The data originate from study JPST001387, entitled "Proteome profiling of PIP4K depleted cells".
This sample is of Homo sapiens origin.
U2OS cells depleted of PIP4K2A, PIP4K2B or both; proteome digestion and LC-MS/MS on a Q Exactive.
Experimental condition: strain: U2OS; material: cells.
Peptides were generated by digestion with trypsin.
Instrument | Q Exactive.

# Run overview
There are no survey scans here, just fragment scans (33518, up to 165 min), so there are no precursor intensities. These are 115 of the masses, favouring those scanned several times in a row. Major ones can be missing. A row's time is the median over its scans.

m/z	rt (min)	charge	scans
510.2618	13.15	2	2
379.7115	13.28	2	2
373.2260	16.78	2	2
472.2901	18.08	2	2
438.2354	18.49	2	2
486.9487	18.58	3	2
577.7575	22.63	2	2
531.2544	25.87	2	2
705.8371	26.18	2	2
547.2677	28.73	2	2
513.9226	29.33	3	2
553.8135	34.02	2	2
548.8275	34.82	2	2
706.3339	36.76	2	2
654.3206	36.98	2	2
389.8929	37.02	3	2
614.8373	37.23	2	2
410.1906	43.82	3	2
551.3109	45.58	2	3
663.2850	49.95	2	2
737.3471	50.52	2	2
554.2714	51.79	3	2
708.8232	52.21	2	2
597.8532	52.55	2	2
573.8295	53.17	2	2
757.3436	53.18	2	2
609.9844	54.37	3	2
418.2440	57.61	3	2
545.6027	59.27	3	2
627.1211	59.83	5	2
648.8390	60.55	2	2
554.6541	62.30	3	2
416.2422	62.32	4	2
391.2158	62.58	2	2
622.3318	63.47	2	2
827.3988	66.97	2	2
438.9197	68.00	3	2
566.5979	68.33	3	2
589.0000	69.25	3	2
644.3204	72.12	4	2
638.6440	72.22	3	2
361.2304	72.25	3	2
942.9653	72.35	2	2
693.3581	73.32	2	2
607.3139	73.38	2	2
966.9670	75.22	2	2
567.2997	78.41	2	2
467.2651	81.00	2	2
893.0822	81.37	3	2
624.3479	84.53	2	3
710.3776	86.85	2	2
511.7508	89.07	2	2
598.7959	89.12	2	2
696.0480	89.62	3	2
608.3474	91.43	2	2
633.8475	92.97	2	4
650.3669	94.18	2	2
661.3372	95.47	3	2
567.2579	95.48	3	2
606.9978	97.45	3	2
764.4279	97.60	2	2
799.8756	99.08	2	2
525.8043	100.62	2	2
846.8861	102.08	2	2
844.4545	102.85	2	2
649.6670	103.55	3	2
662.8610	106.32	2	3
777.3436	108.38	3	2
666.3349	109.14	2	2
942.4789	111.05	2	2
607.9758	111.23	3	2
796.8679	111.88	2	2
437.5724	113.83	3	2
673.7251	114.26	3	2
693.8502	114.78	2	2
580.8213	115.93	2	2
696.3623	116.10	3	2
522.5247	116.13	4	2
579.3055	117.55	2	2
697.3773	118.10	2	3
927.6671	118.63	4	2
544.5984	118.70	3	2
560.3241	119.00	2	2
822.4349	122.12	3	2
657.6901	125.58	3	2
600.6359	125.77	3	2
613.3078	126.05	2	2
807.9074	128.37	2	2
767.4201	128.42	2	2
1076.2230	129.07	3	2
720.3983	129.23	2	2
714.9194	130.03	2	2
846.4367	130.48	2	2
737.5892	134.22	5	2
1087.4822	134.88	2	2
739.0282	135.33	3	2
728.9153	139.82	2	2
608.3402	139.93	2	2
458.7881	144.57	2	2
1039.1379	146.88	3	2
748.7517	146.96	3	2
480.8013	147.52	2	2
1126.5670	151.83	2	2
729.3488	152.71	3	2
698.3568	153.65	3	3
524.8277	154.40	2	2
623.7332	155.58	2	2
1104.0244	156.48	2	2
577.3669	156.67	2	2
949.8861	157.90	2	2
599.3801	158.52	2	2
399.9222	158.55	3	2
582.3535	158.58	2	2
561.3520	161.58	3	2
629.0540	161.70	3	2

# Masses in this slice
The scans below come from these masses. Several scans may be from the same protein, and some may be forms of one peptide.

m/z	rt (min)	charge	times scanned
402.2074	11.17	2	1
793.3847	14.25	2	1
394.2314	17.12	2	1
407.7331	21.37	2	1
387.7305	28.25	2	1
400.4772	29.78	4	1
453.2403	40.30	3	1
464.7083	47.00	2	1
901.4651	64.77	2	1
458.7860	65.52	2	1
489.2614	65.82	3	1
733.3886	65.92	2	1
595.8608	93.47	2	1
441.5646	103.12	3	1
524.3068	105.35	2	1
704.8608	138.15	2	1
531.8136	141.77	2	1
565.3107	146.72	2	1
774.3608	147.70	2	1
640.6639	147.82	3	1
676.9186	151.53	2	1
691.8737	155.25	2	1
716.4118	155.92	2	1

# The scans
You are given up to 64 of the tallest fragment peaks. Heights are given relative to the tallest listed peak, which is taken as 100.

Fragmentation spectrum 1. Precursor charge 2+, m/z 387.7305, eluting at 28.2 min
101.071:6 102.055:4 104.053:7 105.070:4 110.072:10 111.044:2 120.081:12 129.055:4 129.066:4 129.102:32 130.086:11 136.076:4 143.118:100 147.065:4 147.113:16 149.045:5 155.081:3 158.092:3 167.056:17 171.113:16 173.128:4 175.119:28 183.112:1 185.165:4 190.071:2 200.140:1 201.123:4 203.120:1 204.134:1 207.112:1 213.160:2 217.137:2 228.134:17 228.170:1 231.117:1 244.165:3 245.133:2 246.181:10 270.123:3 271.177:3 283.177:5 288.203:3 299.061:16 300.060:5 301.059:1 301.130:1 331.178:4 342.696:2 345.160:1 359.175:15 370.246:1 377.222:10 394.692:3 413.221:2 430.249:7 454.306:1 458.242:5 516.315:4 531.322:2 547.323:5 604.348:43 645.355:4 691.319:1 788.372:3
Fragment matches:
imm M	104.053
y1-H2O+	129.102
y1-NH3+	130.086
a2+	143.118
y1+	147.113
b2+	171.113
a3+	200.140
int. MV-CO	203.120
int. IM-CO	217.137
b3+	228.134
y2-H2O+	228.170
int. MV	231.117
int. IM	245.133
y2+	246.181
int. GGIM	359.175
y3+	377.222
y5+	547.323
y6+	604.348
Peptide: GLGGIMVK (99%)
Source protein: Metastasis-associated protein MTA2 (MTA2, O94776)

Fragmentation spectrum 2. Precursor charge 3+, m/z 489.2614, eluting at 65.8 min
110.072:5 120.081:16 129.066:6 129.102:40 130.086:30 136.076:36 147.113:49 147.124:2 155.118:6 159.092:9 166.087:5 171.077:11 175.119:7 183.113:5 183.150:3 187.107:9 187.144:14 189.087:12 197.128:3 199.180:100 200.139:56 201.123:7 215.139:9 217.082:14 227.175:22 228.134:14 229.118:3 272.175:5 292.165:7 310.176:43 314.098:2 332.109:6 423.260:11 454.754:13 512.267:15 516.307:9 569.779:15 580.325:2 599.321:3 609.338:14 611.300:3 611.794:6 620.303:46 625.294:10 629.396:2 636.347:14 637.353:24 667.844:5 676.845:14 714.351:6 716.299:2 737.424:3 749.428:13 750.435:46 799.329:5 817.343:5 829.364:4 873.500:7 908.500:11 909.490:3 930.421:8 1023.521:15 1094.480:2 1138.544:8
Fragment matches:
y1-H2O+	129.102
y1-NH3+	130.086
imm Y	136.076
y1+	147.113
imm W	159.092
int. LT-CO	187.144
int. TD-CO	189.087
int. LT-H2O	197.128
a2+	199.180
int. LT	215.139
int. TD	217.082
b2+	227.175
y2-H2O+	292.165
y2+	310.176
int. TDD-H2O	314.098
int. TDD	332.109
y3+	423.260
y7++	454.754
y8++	512.267
y9++	569.779
y4+	609.338
y10-H2O++	611.300
y10-NH3++	611.794
y10++	620.303
y11-H2O++	667.844
y11++	676.845
y7+	908.500
y8+	1023.521
y9+	1138.544
Peptide: LLTDDGNKWLYK (99%)
Source protein: 26S proteasome non-ATPase regulatory subunit 2 (PSMD2, Q13200)

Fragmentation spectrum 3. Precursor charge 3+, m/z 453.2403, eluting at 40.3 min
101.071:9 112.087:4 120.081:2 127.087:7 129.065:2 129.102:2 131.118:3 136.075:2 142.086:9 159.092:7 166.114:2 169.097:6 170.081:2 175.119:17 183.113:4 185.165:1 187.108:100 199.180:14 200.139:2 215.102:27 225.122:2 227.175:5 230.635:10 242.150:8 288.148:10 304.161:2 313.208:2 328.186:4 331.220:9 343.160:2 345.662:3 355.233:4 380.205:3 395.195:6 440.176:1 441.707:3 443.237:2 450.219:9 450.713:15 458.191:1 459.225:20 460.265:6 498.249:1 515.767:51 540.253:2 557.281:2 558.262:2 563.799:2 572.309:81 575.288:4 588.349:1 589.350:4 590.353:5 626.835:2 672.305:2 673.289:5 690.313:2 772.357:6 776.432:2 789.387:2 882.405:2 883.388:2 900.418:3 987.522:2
Fragment matches:
imm Q	101.071
imm R-NH3	112.087
y2++	166.114
y1+	175.119
a2+	187.108
int. LL-CO	199.180
b2+	215.102
int. LL	227.175
y3++	230.635
int. LQ	242.150
y4++	288.148
y2-H2O+	313.208
b3+	328.186
y2+	331.220
int. QVD	343.160
y5++	345.662
int. LLQ	355.233
y6++	395.195
y3-NH3+	443.237
y7-H2O++	450.219
y7-NH3++	450.713
int. QVDD	458.191
y7++	459.225
y3+	460.265
y8++	515.767
y4-H2O+	557.281
y4-NH3+	558.262
y9-NH3++	563.799
y9++	572.309
y4+	575.288
y5-H2O+	672.305
y5-NH3+	673.289
y5+	690.313
y6-NH3+	772.357
y6+	789.387
y7-NH3+	900.418
Peptide: DVLLQVDDERR (99%)
Source protein: Myosin-9 (MYH9, P35579)

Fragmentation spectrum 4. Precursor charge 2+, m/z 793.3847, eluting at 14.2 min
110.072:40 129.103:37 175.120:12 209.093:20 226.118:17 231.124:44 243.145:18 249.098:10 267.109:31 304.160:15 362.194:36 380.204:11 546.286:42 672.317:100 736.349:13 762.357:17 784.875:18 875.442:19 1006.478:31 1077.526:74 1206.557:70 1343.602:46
Fragment matches:
imm H	110.072
y1+	175.120
b2-NH3+	226.118
b2+	243.145
int. HE-H2O	249.098
int. HE	267.109
y2+	304.160
b3-H2O+	362.194
b3+	380.204
y4+	546.286
y11++	672.317
y6+	762.357
precursor-NH3++	784.875
y7+	875.442
y8+	1006.478
y9+	1077.526
y10+	1206.557
y11+	1343.602
Peptide: NKHEAMITDLEER (99%)
Source protein: Myosin-9 (MYH9, P35579)

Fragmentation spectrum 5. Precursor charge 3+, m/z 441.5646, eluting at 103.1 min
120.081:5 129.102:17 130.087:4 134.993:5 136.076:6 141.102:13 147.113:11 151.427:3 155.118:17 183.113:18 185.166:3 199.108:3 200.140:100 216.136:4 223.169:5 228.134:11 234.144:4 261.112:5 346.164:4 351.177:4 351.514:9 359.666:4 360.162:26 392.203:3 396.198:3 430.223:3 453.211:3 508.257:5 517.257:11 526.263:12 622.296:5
Fragment matches:
y1-H2O+	129.102
y1-NH3+	130.087
imm Y	136.076
y1+	147.113
b2-NH3+	183.113
y3++	199.108
b2+	200.140
y2-H2O+	216.136
y2+	234.144
Peptide: KAQANEQRYSK (90%)
Source protein: Huntingtin-interacting protein 1 (HIP1, O00291)

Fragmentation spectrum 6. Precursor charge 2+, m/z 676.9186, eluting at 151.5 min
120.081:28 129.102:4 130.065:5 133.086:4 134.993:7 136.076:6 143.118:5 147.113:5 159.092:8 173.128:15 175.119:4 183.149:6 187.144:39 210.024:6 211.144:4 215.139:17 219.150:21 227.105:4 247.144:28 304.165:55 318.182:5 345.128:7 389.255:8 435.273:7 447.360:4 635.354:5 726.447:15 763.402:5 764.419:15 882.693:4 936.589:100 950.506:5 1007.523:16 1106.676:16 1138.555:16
Fragment matches:
imm F	120.081
y1+	175.119
int. LP-CO	183.149
int. LP	211.144
a2+	219.150
b2+	247.144
b3+	304.165
int. FGL	318.182
y6+	726.447
y8+	936.589
y10+	1106.676
Peptide: VFGLPLPLLVER (90%)
Source protein: Rho GTPase-activating protein SYDE1 (SYDE1, Q6ZW31)

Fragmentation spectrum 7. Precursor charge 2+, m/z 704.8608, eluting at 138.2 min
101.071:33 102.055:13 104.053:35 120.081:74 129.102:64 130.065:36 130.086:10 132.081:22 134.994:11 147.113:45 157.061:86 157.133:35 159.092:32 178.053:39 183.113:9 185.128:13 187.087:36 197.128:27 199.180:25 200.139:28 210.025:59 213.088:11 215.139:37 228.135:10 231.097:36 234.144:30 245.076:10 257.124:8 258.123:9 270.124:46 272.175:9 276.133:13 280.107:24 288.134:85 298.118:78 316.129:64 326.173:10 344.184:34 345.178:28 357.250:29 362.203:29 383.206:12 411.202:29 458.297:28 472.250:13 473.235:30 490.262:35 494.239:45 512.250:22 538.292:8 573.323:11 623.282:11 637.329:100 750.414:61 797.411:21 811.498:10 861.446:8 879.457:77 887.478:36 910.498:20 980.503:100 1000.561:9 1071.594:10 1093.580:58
Fragment matches:
imm Q	101.071
a1+	102.055
imm F	120.081
y1-H2O+	129.102
y1-NH3+	130.086
y1+	147.113
imm W	159.092
int. LT-H2O	197.128
int. TE-H2O	213.088
int. LT	215.139
int. TE	231.097
y2+	234.144
int. QQ	257.124
int. FQ	276.133
a2+	288.134
b2-H2O+	298.118
b2+	316.129
y3-NH3+	345.178
y3+	362.203
b3-H2O+	411.202
y4-H2O+	472.250
y4-NH3+	473.235
y4+	490.262
b4-H2O+	512.250
y9-H2O++	538.292
y5+	637.329
y6+	750.414
y7-H2O+	861.446
y7+	879.457
y8+	980.503
y9+	1093.580
Peptide: EWLTELFQQSK (99%)
Source protein: Eukaryotic translation initiation factor 4 gamma 2 (EIF4G2, P78344)
Probably co-isolated: ILQEAQNLMALTNVDTPLK (3+), giving y3+ 357.250, y4+ 458.297, y5+ 573.323, b7+ 797.411, y8+ 887.478, b8+ 910.498, y9+ 1000.561

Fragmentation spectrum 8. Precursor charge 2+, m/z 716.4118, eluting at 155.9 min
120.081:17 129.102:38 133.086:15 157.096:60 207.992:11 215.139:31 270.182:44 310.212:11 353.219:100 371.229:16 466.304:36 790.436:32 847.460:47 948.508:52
Fragment matches:
imm F	120.081
a1+	129.102
b1+	157.096
int. IT	215.139
b2+	270.182
b3-H2O+	353.219
b3+	371.229
b4-H2O+	466.304
y7+	790.436
y8+	847.460
y9+	948.508
Peptide: [Carbamyl]-IITLTGPTNAIFK (90%)
Source protein: Poly(rC)-binding protein 1 (PCBP1, Q15365)

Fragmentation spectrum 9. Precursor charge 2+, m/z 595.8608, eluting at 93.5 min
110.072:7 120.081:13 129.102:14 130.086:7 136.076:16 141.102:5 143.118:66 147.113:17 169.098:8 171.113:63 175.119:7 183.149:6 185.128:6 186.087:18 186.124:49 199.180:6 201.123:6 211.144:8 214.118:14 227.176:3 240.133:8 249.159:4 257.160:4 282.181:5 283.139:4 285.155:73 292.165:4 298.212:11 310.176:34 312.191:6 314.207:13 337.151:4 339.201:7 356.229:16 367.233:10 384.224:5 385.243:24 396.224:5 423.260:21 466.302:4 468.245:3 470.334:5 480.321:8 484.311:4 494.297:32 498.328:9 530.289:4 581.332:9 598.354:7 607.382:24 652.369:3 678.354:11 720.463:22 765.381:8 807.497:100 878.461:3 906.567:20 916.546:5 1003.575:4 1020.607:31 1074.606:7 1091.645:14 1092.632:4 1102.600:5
Fragment matches:
y1-H2O+	129.102
y1-NH3+	130.086
imm Y	136.076
a2+	143.118
y1+	147.113
b2+	171.113
int. LA	185.128
int. AN	186.087
int. NV-CO	186.124
int. LL-CO	199.180
int. SL	201.123
int. NV	214.118
int. LL	227.176
a3+	257.160
b3+	285.155
y2-H2O+	292.165
int. LLA	298.212
y2+	310.176
int. SLL	314.207
a4+	356.229
b4+	384.224
int. SLLA	385.243
y3+	423.260
y4+	494.297
y5+	607.382
y6+	720.463
y7+	807.497
y8+	906.567
y9-NH3+	1003.575
y9+	1020.607
y10+	1091.645
Peptide: VANVSLLALYK (99%)
Source protein: Small ribosomal subunit protein uS12 (RPS23, P62266)

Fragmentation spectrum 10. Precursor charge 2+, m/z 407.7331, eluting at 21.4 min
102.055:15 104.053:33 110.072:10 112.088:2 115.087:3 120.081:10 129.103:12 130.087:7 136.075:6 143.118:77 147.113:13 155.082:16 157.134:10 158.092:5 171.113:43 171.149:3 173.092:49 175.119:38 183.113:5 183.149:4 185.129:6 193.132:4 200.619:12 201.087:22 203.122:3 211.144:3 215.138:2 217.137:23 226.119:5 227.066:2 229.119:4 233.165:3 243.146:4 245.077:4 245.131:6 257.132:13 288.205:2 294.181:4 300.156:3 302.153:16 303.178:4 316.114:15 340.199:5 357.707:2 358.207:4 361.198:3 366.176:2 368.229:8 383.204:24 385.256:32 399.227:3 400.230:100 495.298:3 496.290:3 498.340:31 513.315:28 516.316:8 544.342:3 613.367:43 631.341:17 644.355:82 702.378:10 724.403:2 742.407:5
Fragment matches:
imm M	104.053
imm R-NH3	112.088
a2+	143.118
int. PG	155.082
y1-NH3+	158.092
b2+	171.113
y1+	175.119
int. LP-CO	183.149
y4++	200.619
int. LP	211.144
int. ML-CO	217.137
int. PGA	226.119
int. ML	245.131
b3+	302.153
y3+	303.178
y4-NH3+	383.204
y4+	400.230
y5-NH3+	496.290
y5+	513.315
y6+	644.355
Peptide: AVMLPGAR (99%)
Source protein: 5'-3' exoribonuclease 2 (XRN2, Q9H0D6)

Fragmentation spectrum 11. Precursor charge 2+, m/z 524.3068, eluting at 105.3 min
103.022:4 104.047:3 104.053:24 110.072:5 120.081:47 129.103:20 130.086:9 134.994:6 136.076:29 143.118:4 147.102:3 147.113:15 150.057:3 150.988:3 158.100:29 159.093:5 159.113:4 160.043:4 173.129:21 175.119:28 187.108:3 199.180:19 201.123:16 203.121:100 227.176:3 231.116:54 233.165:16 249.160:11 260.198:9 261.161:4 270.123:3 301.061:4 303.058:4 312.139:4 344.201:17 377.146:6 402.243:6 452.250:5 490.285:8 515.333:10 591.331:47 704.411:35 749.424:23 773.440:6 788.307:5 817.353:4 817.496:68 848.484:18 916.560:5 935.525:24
Fragment matches:
imm M	104.053
y1+	175.119
int. LL-CO	199.180
a2+	203.121
int. LL	227.176
b2+	231.116
b3+	344.201
y4+	490.285
y5+	591.331
y6+	704.411
y7+	817.496
y8+	916.560
Peptide: MVLLTMIAR (99%)
Source protein: Vesicle-trafficking protein SEC22b (SEC22B, O75396)

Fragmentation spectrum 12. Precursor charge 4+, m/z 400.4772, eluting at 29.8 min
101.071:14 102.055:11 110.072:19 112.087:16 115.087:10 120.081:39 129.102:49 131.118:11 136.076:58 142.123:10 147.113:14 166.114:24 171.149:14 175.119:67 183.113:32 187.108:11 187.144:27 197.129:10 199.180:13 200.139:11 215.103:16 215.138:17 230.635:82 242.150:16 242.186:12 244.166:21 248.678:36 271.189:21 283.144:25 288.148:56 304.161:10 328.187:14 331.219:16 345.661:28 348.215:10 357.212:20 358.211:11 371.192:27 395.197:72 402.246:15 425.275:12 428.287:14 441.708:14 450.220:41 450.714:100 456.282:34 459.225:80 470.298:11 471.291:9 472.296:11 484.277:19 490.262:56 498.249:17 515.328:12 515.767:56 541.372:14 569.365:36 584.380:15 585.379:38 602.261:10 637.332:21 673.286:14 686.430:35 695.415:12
Against scan 3, the neutral mass is about 241.18 Da heavier. Recurring here: scan 3's y2+, y2++, y3++, y4++, y5++, y6++, y7++ and y8++. Shifted by that mass: that scan's b2+ to 456.282 (b4+ here), b3+ to 569.365 (b5+ here).
Fragment matches:
imm Q	101.071
imm E	102.055
imm R-NH3	112.087
y2++	166.114
y1+	175.119
int. DV-CO	187.108
int. DV	215.103
y3++	230.635
int. LQ	242.150
b2+	242.186
y4++	288.148
int. DVL	328.187
y2+	331.219
y5++	345.661
b3+	357.212
y6++	395.197
a4+	428.287
y7-H2O++	450.220
y7-NH3++	450.714
b4+	456.282
y7++	459.225
y8++	515.767
a5+	541.372
b5+	569.365
y5-NH3+	673.286
Peptide: LKDVLLQVDDERR (99%)
Source protein: Myosin-9 (MYH9, P35579)

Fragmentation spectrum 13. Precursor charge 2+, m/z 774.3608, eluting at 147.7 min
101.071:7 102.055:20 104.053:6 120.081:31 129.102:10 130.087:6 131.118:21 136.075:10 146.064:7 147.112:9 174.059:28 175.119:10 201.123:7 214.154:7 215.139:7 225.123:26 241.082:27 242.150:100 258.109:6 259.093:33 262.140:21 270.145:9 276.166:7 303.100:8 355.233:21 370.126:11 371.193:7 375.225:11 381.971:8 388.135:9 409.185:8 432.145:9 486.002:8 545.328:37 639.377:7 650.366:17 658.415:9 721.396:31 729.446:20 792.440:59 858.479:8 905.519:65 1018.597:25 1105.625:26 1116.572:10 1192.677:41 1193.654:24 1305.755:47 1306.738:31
Fragment matches:
imm E	102.055
imm M	104.053
y1-H2O+	129.102
y1-NH3+	130.087
a1+	146.064
y1+	147.112
b1+	174.059
y2+	262.140
b2+	303.100
y3+	375.225
b3+	432.145
y5+	545.328
y6+	658.415
y7+	729.446
y8+	858.479
y10+	1116.572
Peptide: [Acetyl]-MEEEEEAIGLLDK (99%)
Source protein: Isoform Short of Active breakpoint cluster region-related protein (ABR, Q12979-2)
Probably co-isolated: IQLSSLIAAFQVTR (2+), giving y1+ 175.119, b2+ 242.150, y2+ 276.166, b3+ 355.233, y6+ 721.396, y7+ 792.440, y8+ 905.519, y9+ 1018.597, y12+ 1305.755

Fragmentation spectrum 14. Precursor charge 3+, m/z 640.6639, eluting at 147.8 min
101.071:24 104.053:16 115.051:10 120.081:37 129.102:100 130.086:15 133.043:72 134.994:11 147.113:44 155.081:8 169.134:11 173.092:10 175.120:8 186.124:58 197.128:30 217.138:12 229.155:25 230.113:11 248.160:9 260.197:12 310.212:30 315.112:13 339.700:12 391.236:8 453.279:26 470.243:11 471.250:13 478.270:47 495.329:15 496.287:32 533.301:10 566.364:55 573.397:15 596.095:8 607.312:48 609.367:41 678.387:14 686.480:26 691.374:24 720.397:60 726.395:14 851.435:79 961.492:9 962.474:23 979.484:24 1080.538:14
Fragment matches:
imm Q	101.071
imm M	104.053
b1+	115.051
y1-H2O+	129.102
y1-NH3+	130.086
imm C(cam)	133.043
y1+	147.113
int. AT-H2O	155.081
int. PV-CO	169.134
int. AT	173.092
int. GK	186.124
int. PV	197.128
int. TQ	230.113
y2+	260.197
int. PVI	310.212
y3+	391.236
int. PVIC[Carbamidomethyl]	470.243
b9++	471.250
y4+	478.270
b5+	496.287
y5+	607.312
b6+	609.367
y6+	720.397
y7+	851.435
y8-H2O+	961.492
y8-NH3+	962.474
y8+	979.484
y9+	1080.538
Peptide: [Carbamyl]-AGKPVIC[Carbamidomethyl]ATQMLESMIK (50%)
Source protein: Pyruvate kinase PKM (PKM, P14618), if the peptide is right

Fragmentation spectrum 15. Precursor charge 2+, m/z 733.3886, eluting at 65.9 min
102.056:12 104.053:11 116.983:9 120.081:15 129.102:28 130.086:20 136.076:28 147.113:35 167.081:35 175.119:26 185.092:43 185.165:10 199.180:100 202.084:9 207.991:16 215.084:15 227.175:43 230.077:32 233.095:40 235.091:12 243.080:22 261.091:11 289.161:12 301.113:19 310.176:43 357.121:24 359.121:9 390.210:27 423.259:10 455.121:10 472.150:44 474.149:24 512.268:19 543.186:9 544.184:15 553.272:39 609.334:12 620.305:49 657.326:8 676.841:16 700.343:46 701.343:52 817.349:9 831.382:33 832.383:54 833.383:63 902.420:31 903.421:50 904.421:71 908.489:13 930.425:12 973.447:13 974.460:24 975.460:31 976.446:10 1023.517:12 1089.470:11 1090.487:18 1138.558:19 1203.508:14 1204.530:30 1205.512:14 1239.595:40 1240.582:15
Same neutral mass as scan 2, at another charge and at about the same time. Recurring here: that scan's y3+, y4+, y7+, y8+, y8++, y9+, y10++ and y11++.
Fragment matches:
y1-H2O+	129.102
y1-NH3+	130.086
imm Y	136.076
y1+	147.113
a2+	199.180
b2+	227.175
y2+	310.176
y3+	423.259
y8++	512.268
y4+	609.334
y10++	620.305
y11++	676.841
y7+	908.489
y8+	1023.517
y9+	1138.558
y10+	1239.595
Peptide: LLTDDGNKWLYK (99%)
Source protein: 26S proteasome non-ATPase regulatory subunit 2 (PSMD2, Q13200)
Probably co-isolated: EMNDAAMFYTNR (2+), giving y1+ 175.119, b2+ 261.091, y2+ 289.161, y3+ 390.210, y4+ 553.272, y5+ 700.343, y6+ 831.382, y7+ 902.420

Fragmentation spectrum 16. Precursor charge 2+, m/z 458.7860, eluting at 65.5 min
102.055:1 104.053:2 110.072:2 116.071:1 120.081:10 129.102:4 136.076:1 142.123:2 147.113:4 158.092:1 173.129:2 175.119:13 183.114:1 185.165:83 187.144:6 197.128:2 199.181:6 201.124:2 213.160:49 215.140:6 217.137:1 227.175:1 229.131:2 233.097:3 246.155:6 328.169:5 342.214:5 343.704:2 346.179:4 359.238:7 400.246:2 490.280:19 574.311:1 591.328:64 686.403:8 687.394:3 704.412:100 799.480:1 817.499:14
Relative to scan 11, the neutral mass is about 131.04 Da lighter. The peaks in common include scan 11's y1+, y4+, y5+, y6+ and y7+. Shifted by that mass: that scan's b3+ to 213.160 (b2+ here).
Fragment matches:
imm M	104.053
y1-NH3+	158.092
y1+	175.119
a2+	185.165
int. LT-CO	187.144
int. LT-H2O	197.128
int. LL-CO	199.181
b2+	213.160
int. LT	215.140
int. LL	227.175
y2-NH3+	229.131
int. TM	233.097
y2+	246.155
int. LTM-H2O	328.169
y3-NH3+	342.214
y6-H2O++	343.704
int. LTM	346.179
y3+	359.238
y7-H2O++	400.246
y4+	490.280
y5+	591.328
y6-H2O+	686.403
y6+	704.412
y7-H2O+	799.480
y7+	817.499
Peptide: VLLTMIAR (99%)
Source protein: Vesicle-trafficking protein SEC22b (SEC22B, O75396)

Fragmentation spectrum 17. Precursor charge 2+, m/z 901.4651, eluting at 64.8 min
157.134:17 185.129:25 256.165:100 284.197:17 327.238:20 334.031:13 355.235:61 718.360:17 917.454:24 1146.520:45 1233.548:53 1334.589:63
Fragment matches:
a2+	157.134
b2+	185.129
b3+	256.165
int. IAV	284.197
a4+	327.238
b4+	355.235
y7+	718.360
y9+	917.454
y12+	1146.520
y13+	1233.548
y14+	1334.589
Peptide: AIAVLTSGGDAQGMNAAVR (90%)
Source protein: ATP-dependent 6-phosphofructokinase, muscle type (PFKM, P08237)

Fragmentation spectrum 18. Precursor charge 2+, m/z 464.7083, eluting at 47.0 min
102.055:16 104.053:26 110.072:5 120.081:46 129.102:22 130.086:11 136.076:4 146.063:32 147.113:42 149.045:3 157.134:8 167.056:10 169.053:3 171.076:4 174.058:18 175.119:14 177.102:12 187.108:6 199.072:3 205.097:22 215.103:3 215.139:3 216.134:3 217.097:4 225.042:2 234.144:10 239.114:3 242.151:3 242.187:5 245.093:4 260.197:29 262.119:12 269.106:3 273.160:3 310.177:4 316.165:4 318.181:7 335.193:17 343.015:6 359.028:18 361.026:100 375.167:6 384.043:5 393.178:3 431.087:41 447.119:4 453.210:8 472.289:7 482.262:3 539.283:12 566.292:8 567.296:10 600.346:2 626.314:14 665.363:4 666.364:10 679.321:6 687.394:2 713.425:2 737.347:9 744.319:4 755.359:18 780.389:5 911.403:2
Fragment matches:
imm E	102.055
imm M	104.053
imm F	120.081
y1-H2O+	129.102
y1-NH3+	130.086
a1+	146.063
y1+	147.113
b1+	174.058
y2-H2O+	216.134
y2+	234.144
y3+	335.193
int. SGFT	393.178
y4+	482.262
y5+	539.283
y6+	626.314
y7-H2O+	737.347
y7+	755.359
Peptide: [Acetyl]-MESGFTSK (99%)
Source protein: Nicotinamide N-methyltransferase (NNMT, P40261)

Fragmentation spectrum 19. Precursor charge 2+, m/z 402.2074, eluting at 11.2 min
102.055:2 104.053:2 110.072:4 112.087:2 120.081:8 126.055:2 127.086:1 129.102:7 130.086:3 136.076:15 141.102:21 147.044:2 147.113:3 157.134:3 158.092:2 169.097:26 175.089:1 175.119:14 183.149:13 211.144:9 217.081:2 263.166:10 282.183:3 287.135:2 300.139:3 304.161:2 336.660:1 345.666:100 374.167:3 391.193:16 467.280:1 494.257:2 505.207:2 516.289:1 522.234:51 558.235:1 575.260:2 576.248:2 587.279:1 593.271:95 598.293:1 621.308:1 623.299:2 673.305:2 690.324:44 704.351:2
Fragment matches:
imm E	102.055
imm M	104.053
imm R-NH3	112.087
int. PA-CO	141.102
y1-NH3+	158.092
int. PA	169.097
y1+	175.119
a2+	183.149
b2+	211.144
b3+	282.183
y6-H2O++	336.660
y6++	345.666
b5-CH4SO+	494.257
y4-NH3+	505.207
y4+	522.234
y5-H2O+	575.260
y5-NH3+	576.248
y5+	593.271
y6+	690.324
Peptide: IPAEM[Oxidation]AR (99%)
Source protein: Myotonin-protein kinase (DMPK, Q09013)

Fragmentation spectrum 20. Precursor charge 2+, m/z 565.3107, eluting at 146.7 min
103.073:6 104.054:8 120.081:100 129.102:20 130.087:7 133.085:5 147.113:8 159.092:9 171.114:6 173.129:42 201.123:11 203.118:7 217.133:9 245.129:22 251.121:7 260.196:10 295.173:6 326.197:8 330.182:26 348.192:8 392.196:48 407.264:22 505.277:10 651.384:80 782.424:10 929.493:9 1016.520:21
Fragment matches:
imm M	104.054
imm F	120.081
y1-H2O+	129.102
y1-NH3+	130.087
y1+	147.113
a2+	173.129
b2+	201.123
int. PF-CO	217.133
int. PF	245.129
y2+	260.196
y5++	326.197
b3-H2O+	330.182
b3+	348.192
int. PFF	392.196
y3+	407.264
int. PFFL	505.277
y5+	651.384
y6+	782.424
y7+	929.493
y8+	1016.520
Peptide: LSFMPFFLK (99%)
Source protein: Lipoamide acyltransferase component of branched-chain alpha-keto acid dehydrogenase complex, mitochondrial (DBT, P11182)

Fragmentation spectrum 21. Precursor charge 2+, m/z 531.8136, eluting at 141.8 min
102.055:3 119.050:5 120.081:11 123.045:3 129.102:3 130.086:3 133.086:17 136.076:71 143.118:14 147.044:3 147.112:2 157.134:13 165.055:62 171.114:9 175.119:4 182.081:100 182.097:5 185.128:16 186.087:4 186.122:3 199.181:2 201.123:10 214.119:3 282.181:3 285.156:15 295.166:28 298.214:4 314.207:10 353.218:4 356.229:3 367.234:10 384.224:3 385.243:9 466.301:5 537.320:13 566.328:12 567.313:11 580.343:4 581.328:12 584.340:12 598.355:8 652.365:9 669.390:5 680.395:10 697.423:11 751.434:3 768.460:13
Against scan 9, this peptide measures about 128.09 Da lighter. Shared peaks include that scan's b2+, b3+ and b4+. Moved by the same mass: scan 9's y2+ to 182.081 (y1+ here), y3+ to 295.166 (y2+ here).
Fragment matches:
imm Y	136.076
a2+	143.118
int. LA-CO	157.134
b2+	171.114
y1+	182.081
int. LA	185.128
int. AN	186.087
int. NV-CO	186.122
int. SL	201.123
int. NV	214.119
b3+	285.156
y2+	295.166
int. LLA	298.214
int. SLL	314.207
a4+	356.229
b4+	384.224
int. SLLA	385.243
b6-H2O+	566.328
b6-NH3+	567.313
b6+	584.340
b7-NH3+	680.395
b7+	697.423
b8-NH3+	751.434
b8+	768.460
Peptide: VANVSLLALY (99%)
Source protein: Small ribosomal subunit protein uS12 (RPS23, P62266)

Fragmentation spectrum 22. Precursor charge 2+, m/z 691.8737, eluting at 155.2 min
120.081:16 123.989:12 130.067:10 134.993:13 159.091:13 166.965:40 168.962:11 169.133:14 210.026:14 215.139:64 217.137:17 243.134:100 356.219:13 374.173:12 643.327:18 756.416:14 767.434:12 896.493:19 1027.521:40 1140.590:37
Fragment matches:
imm F	120.081
a2+	215.139
b2+	243.134
b3+	356.219
int. EIM	374.173
y6+	767.434
y7+	896.493
y8+	1027.521
y9+	1140.590
Peptide: LEIMEFVNFLK (90%)
Source protein: Mitochondrial inner membrane m-AAA protease component AFG3L2 (AFG3L2, Q9Y4W6)

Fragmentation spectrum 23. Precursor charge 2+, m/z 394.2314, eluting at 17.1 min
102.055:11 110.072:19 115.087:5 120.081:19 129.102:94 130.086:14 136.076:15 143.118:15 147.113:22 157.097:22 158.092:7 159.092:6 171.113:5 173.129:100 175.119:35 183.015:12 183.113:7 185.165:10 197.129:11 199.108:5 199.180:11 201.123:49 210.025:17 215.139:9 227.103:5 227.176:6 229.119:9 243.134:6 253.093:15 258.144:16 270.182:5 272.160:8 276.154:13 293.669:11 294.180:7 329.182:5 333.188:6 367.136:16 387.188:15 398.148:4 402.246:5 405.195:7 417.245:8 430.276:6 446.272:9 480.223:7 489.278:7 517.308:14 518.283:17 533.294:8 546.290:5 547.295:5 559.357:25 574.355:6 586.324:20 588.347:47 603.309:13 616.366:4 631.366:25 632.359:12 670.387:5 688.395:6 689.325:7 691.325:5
Fragment matches:
imm E	102.055
a2+	129.102
y1-NH3+	130.086
y1+	147.113
b2+	157.097
y2-H2O+	258.144
b3+	270.182
y2+	276.154
y3-H2O+	387.188
y3+	405.195
y4+	518.283
y5+	631.366
Peptide: GVLLEEK (99%)
Source protein: MICAL-like protein 1 (MICALL1, Q8N3F8)

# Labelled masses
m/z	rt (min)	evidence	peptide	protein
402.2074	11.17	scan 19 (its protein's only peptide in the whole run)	IPAEM[Oxidation]AR	DMPK (rests on one peptide)
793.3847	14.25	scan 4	NKHEAMITDLEER	MYH9
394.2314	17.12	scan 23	GVLLEEK	MICALL1
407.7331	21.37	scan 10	AVMLPGAR	XRN2
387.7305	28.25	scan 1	GLGGIMVK	MTA2
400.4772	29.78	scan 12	LKDVLLQVDDERR	MYH9
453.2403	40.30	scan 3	DVLLQVDDERR	MYH9
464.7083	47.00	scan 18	[Acetyl]-MESGFTSK	NNMT
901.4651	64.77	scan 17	AIAVLTSGGDAQGMNAAVR	PFKM
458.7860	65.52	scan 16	VLLTMIAR	SEC22B
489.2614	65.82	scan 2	LLTDDGNKWLYK	PSMD2
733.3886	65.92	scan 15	LLTDDGNKWLYK	PSMD2
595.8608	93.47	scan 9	VANVSLLALYK	RPS23
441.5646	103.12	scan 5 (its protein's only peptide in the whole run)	KAQANEQRYSK	HIP1 (rests on one peptide)
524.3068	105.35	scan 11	MVLLTMIAR	SEC22B
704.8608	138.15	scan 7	EWLTELFQQSK	EIF4G2
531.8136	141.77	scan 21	VANVSLLALY	RPS23
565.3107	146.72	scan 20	LSFMPFFLK	DBT
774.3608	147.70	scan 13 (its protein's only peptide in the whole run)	[Acetyl]-MEEEEEAIGLLDK	ABR (rests on one peptide)
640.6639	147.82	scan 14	[Carbamyl]-AGKPVIC[Carbamidomethyl]ATQMLESMIK (only a guess)	PKM, if the peptide is right
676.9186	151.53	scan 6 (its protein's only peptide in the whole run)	VFGLPLPLLVER	SYDE1 (rests on one peptide)
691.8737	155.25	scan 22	LEIMEFVNFLK	AFG3L2
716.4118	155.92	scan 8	[Carbamyl]-IITLTGPTNAIFK	PCBP1

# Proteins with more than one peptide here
- Scans 3, 4 and 12: 3 peptides of Myosin-9 (MYH9, P35579). These scans cover residues 1023-1035 and 1844-1856 of its 1960 residues.
- Scans 9 and 21: 2 peptides of Small ribosomal subunit protein uS12 (RPS23, P62266). These scans cover residues 125-135 of its 143 residues.
- Scans 11 and 16: 2 peptides of Vesicle-trafficking protein SEC22b (SEC22B, O75396). These scans cover residues 1-9 of its 215 residues.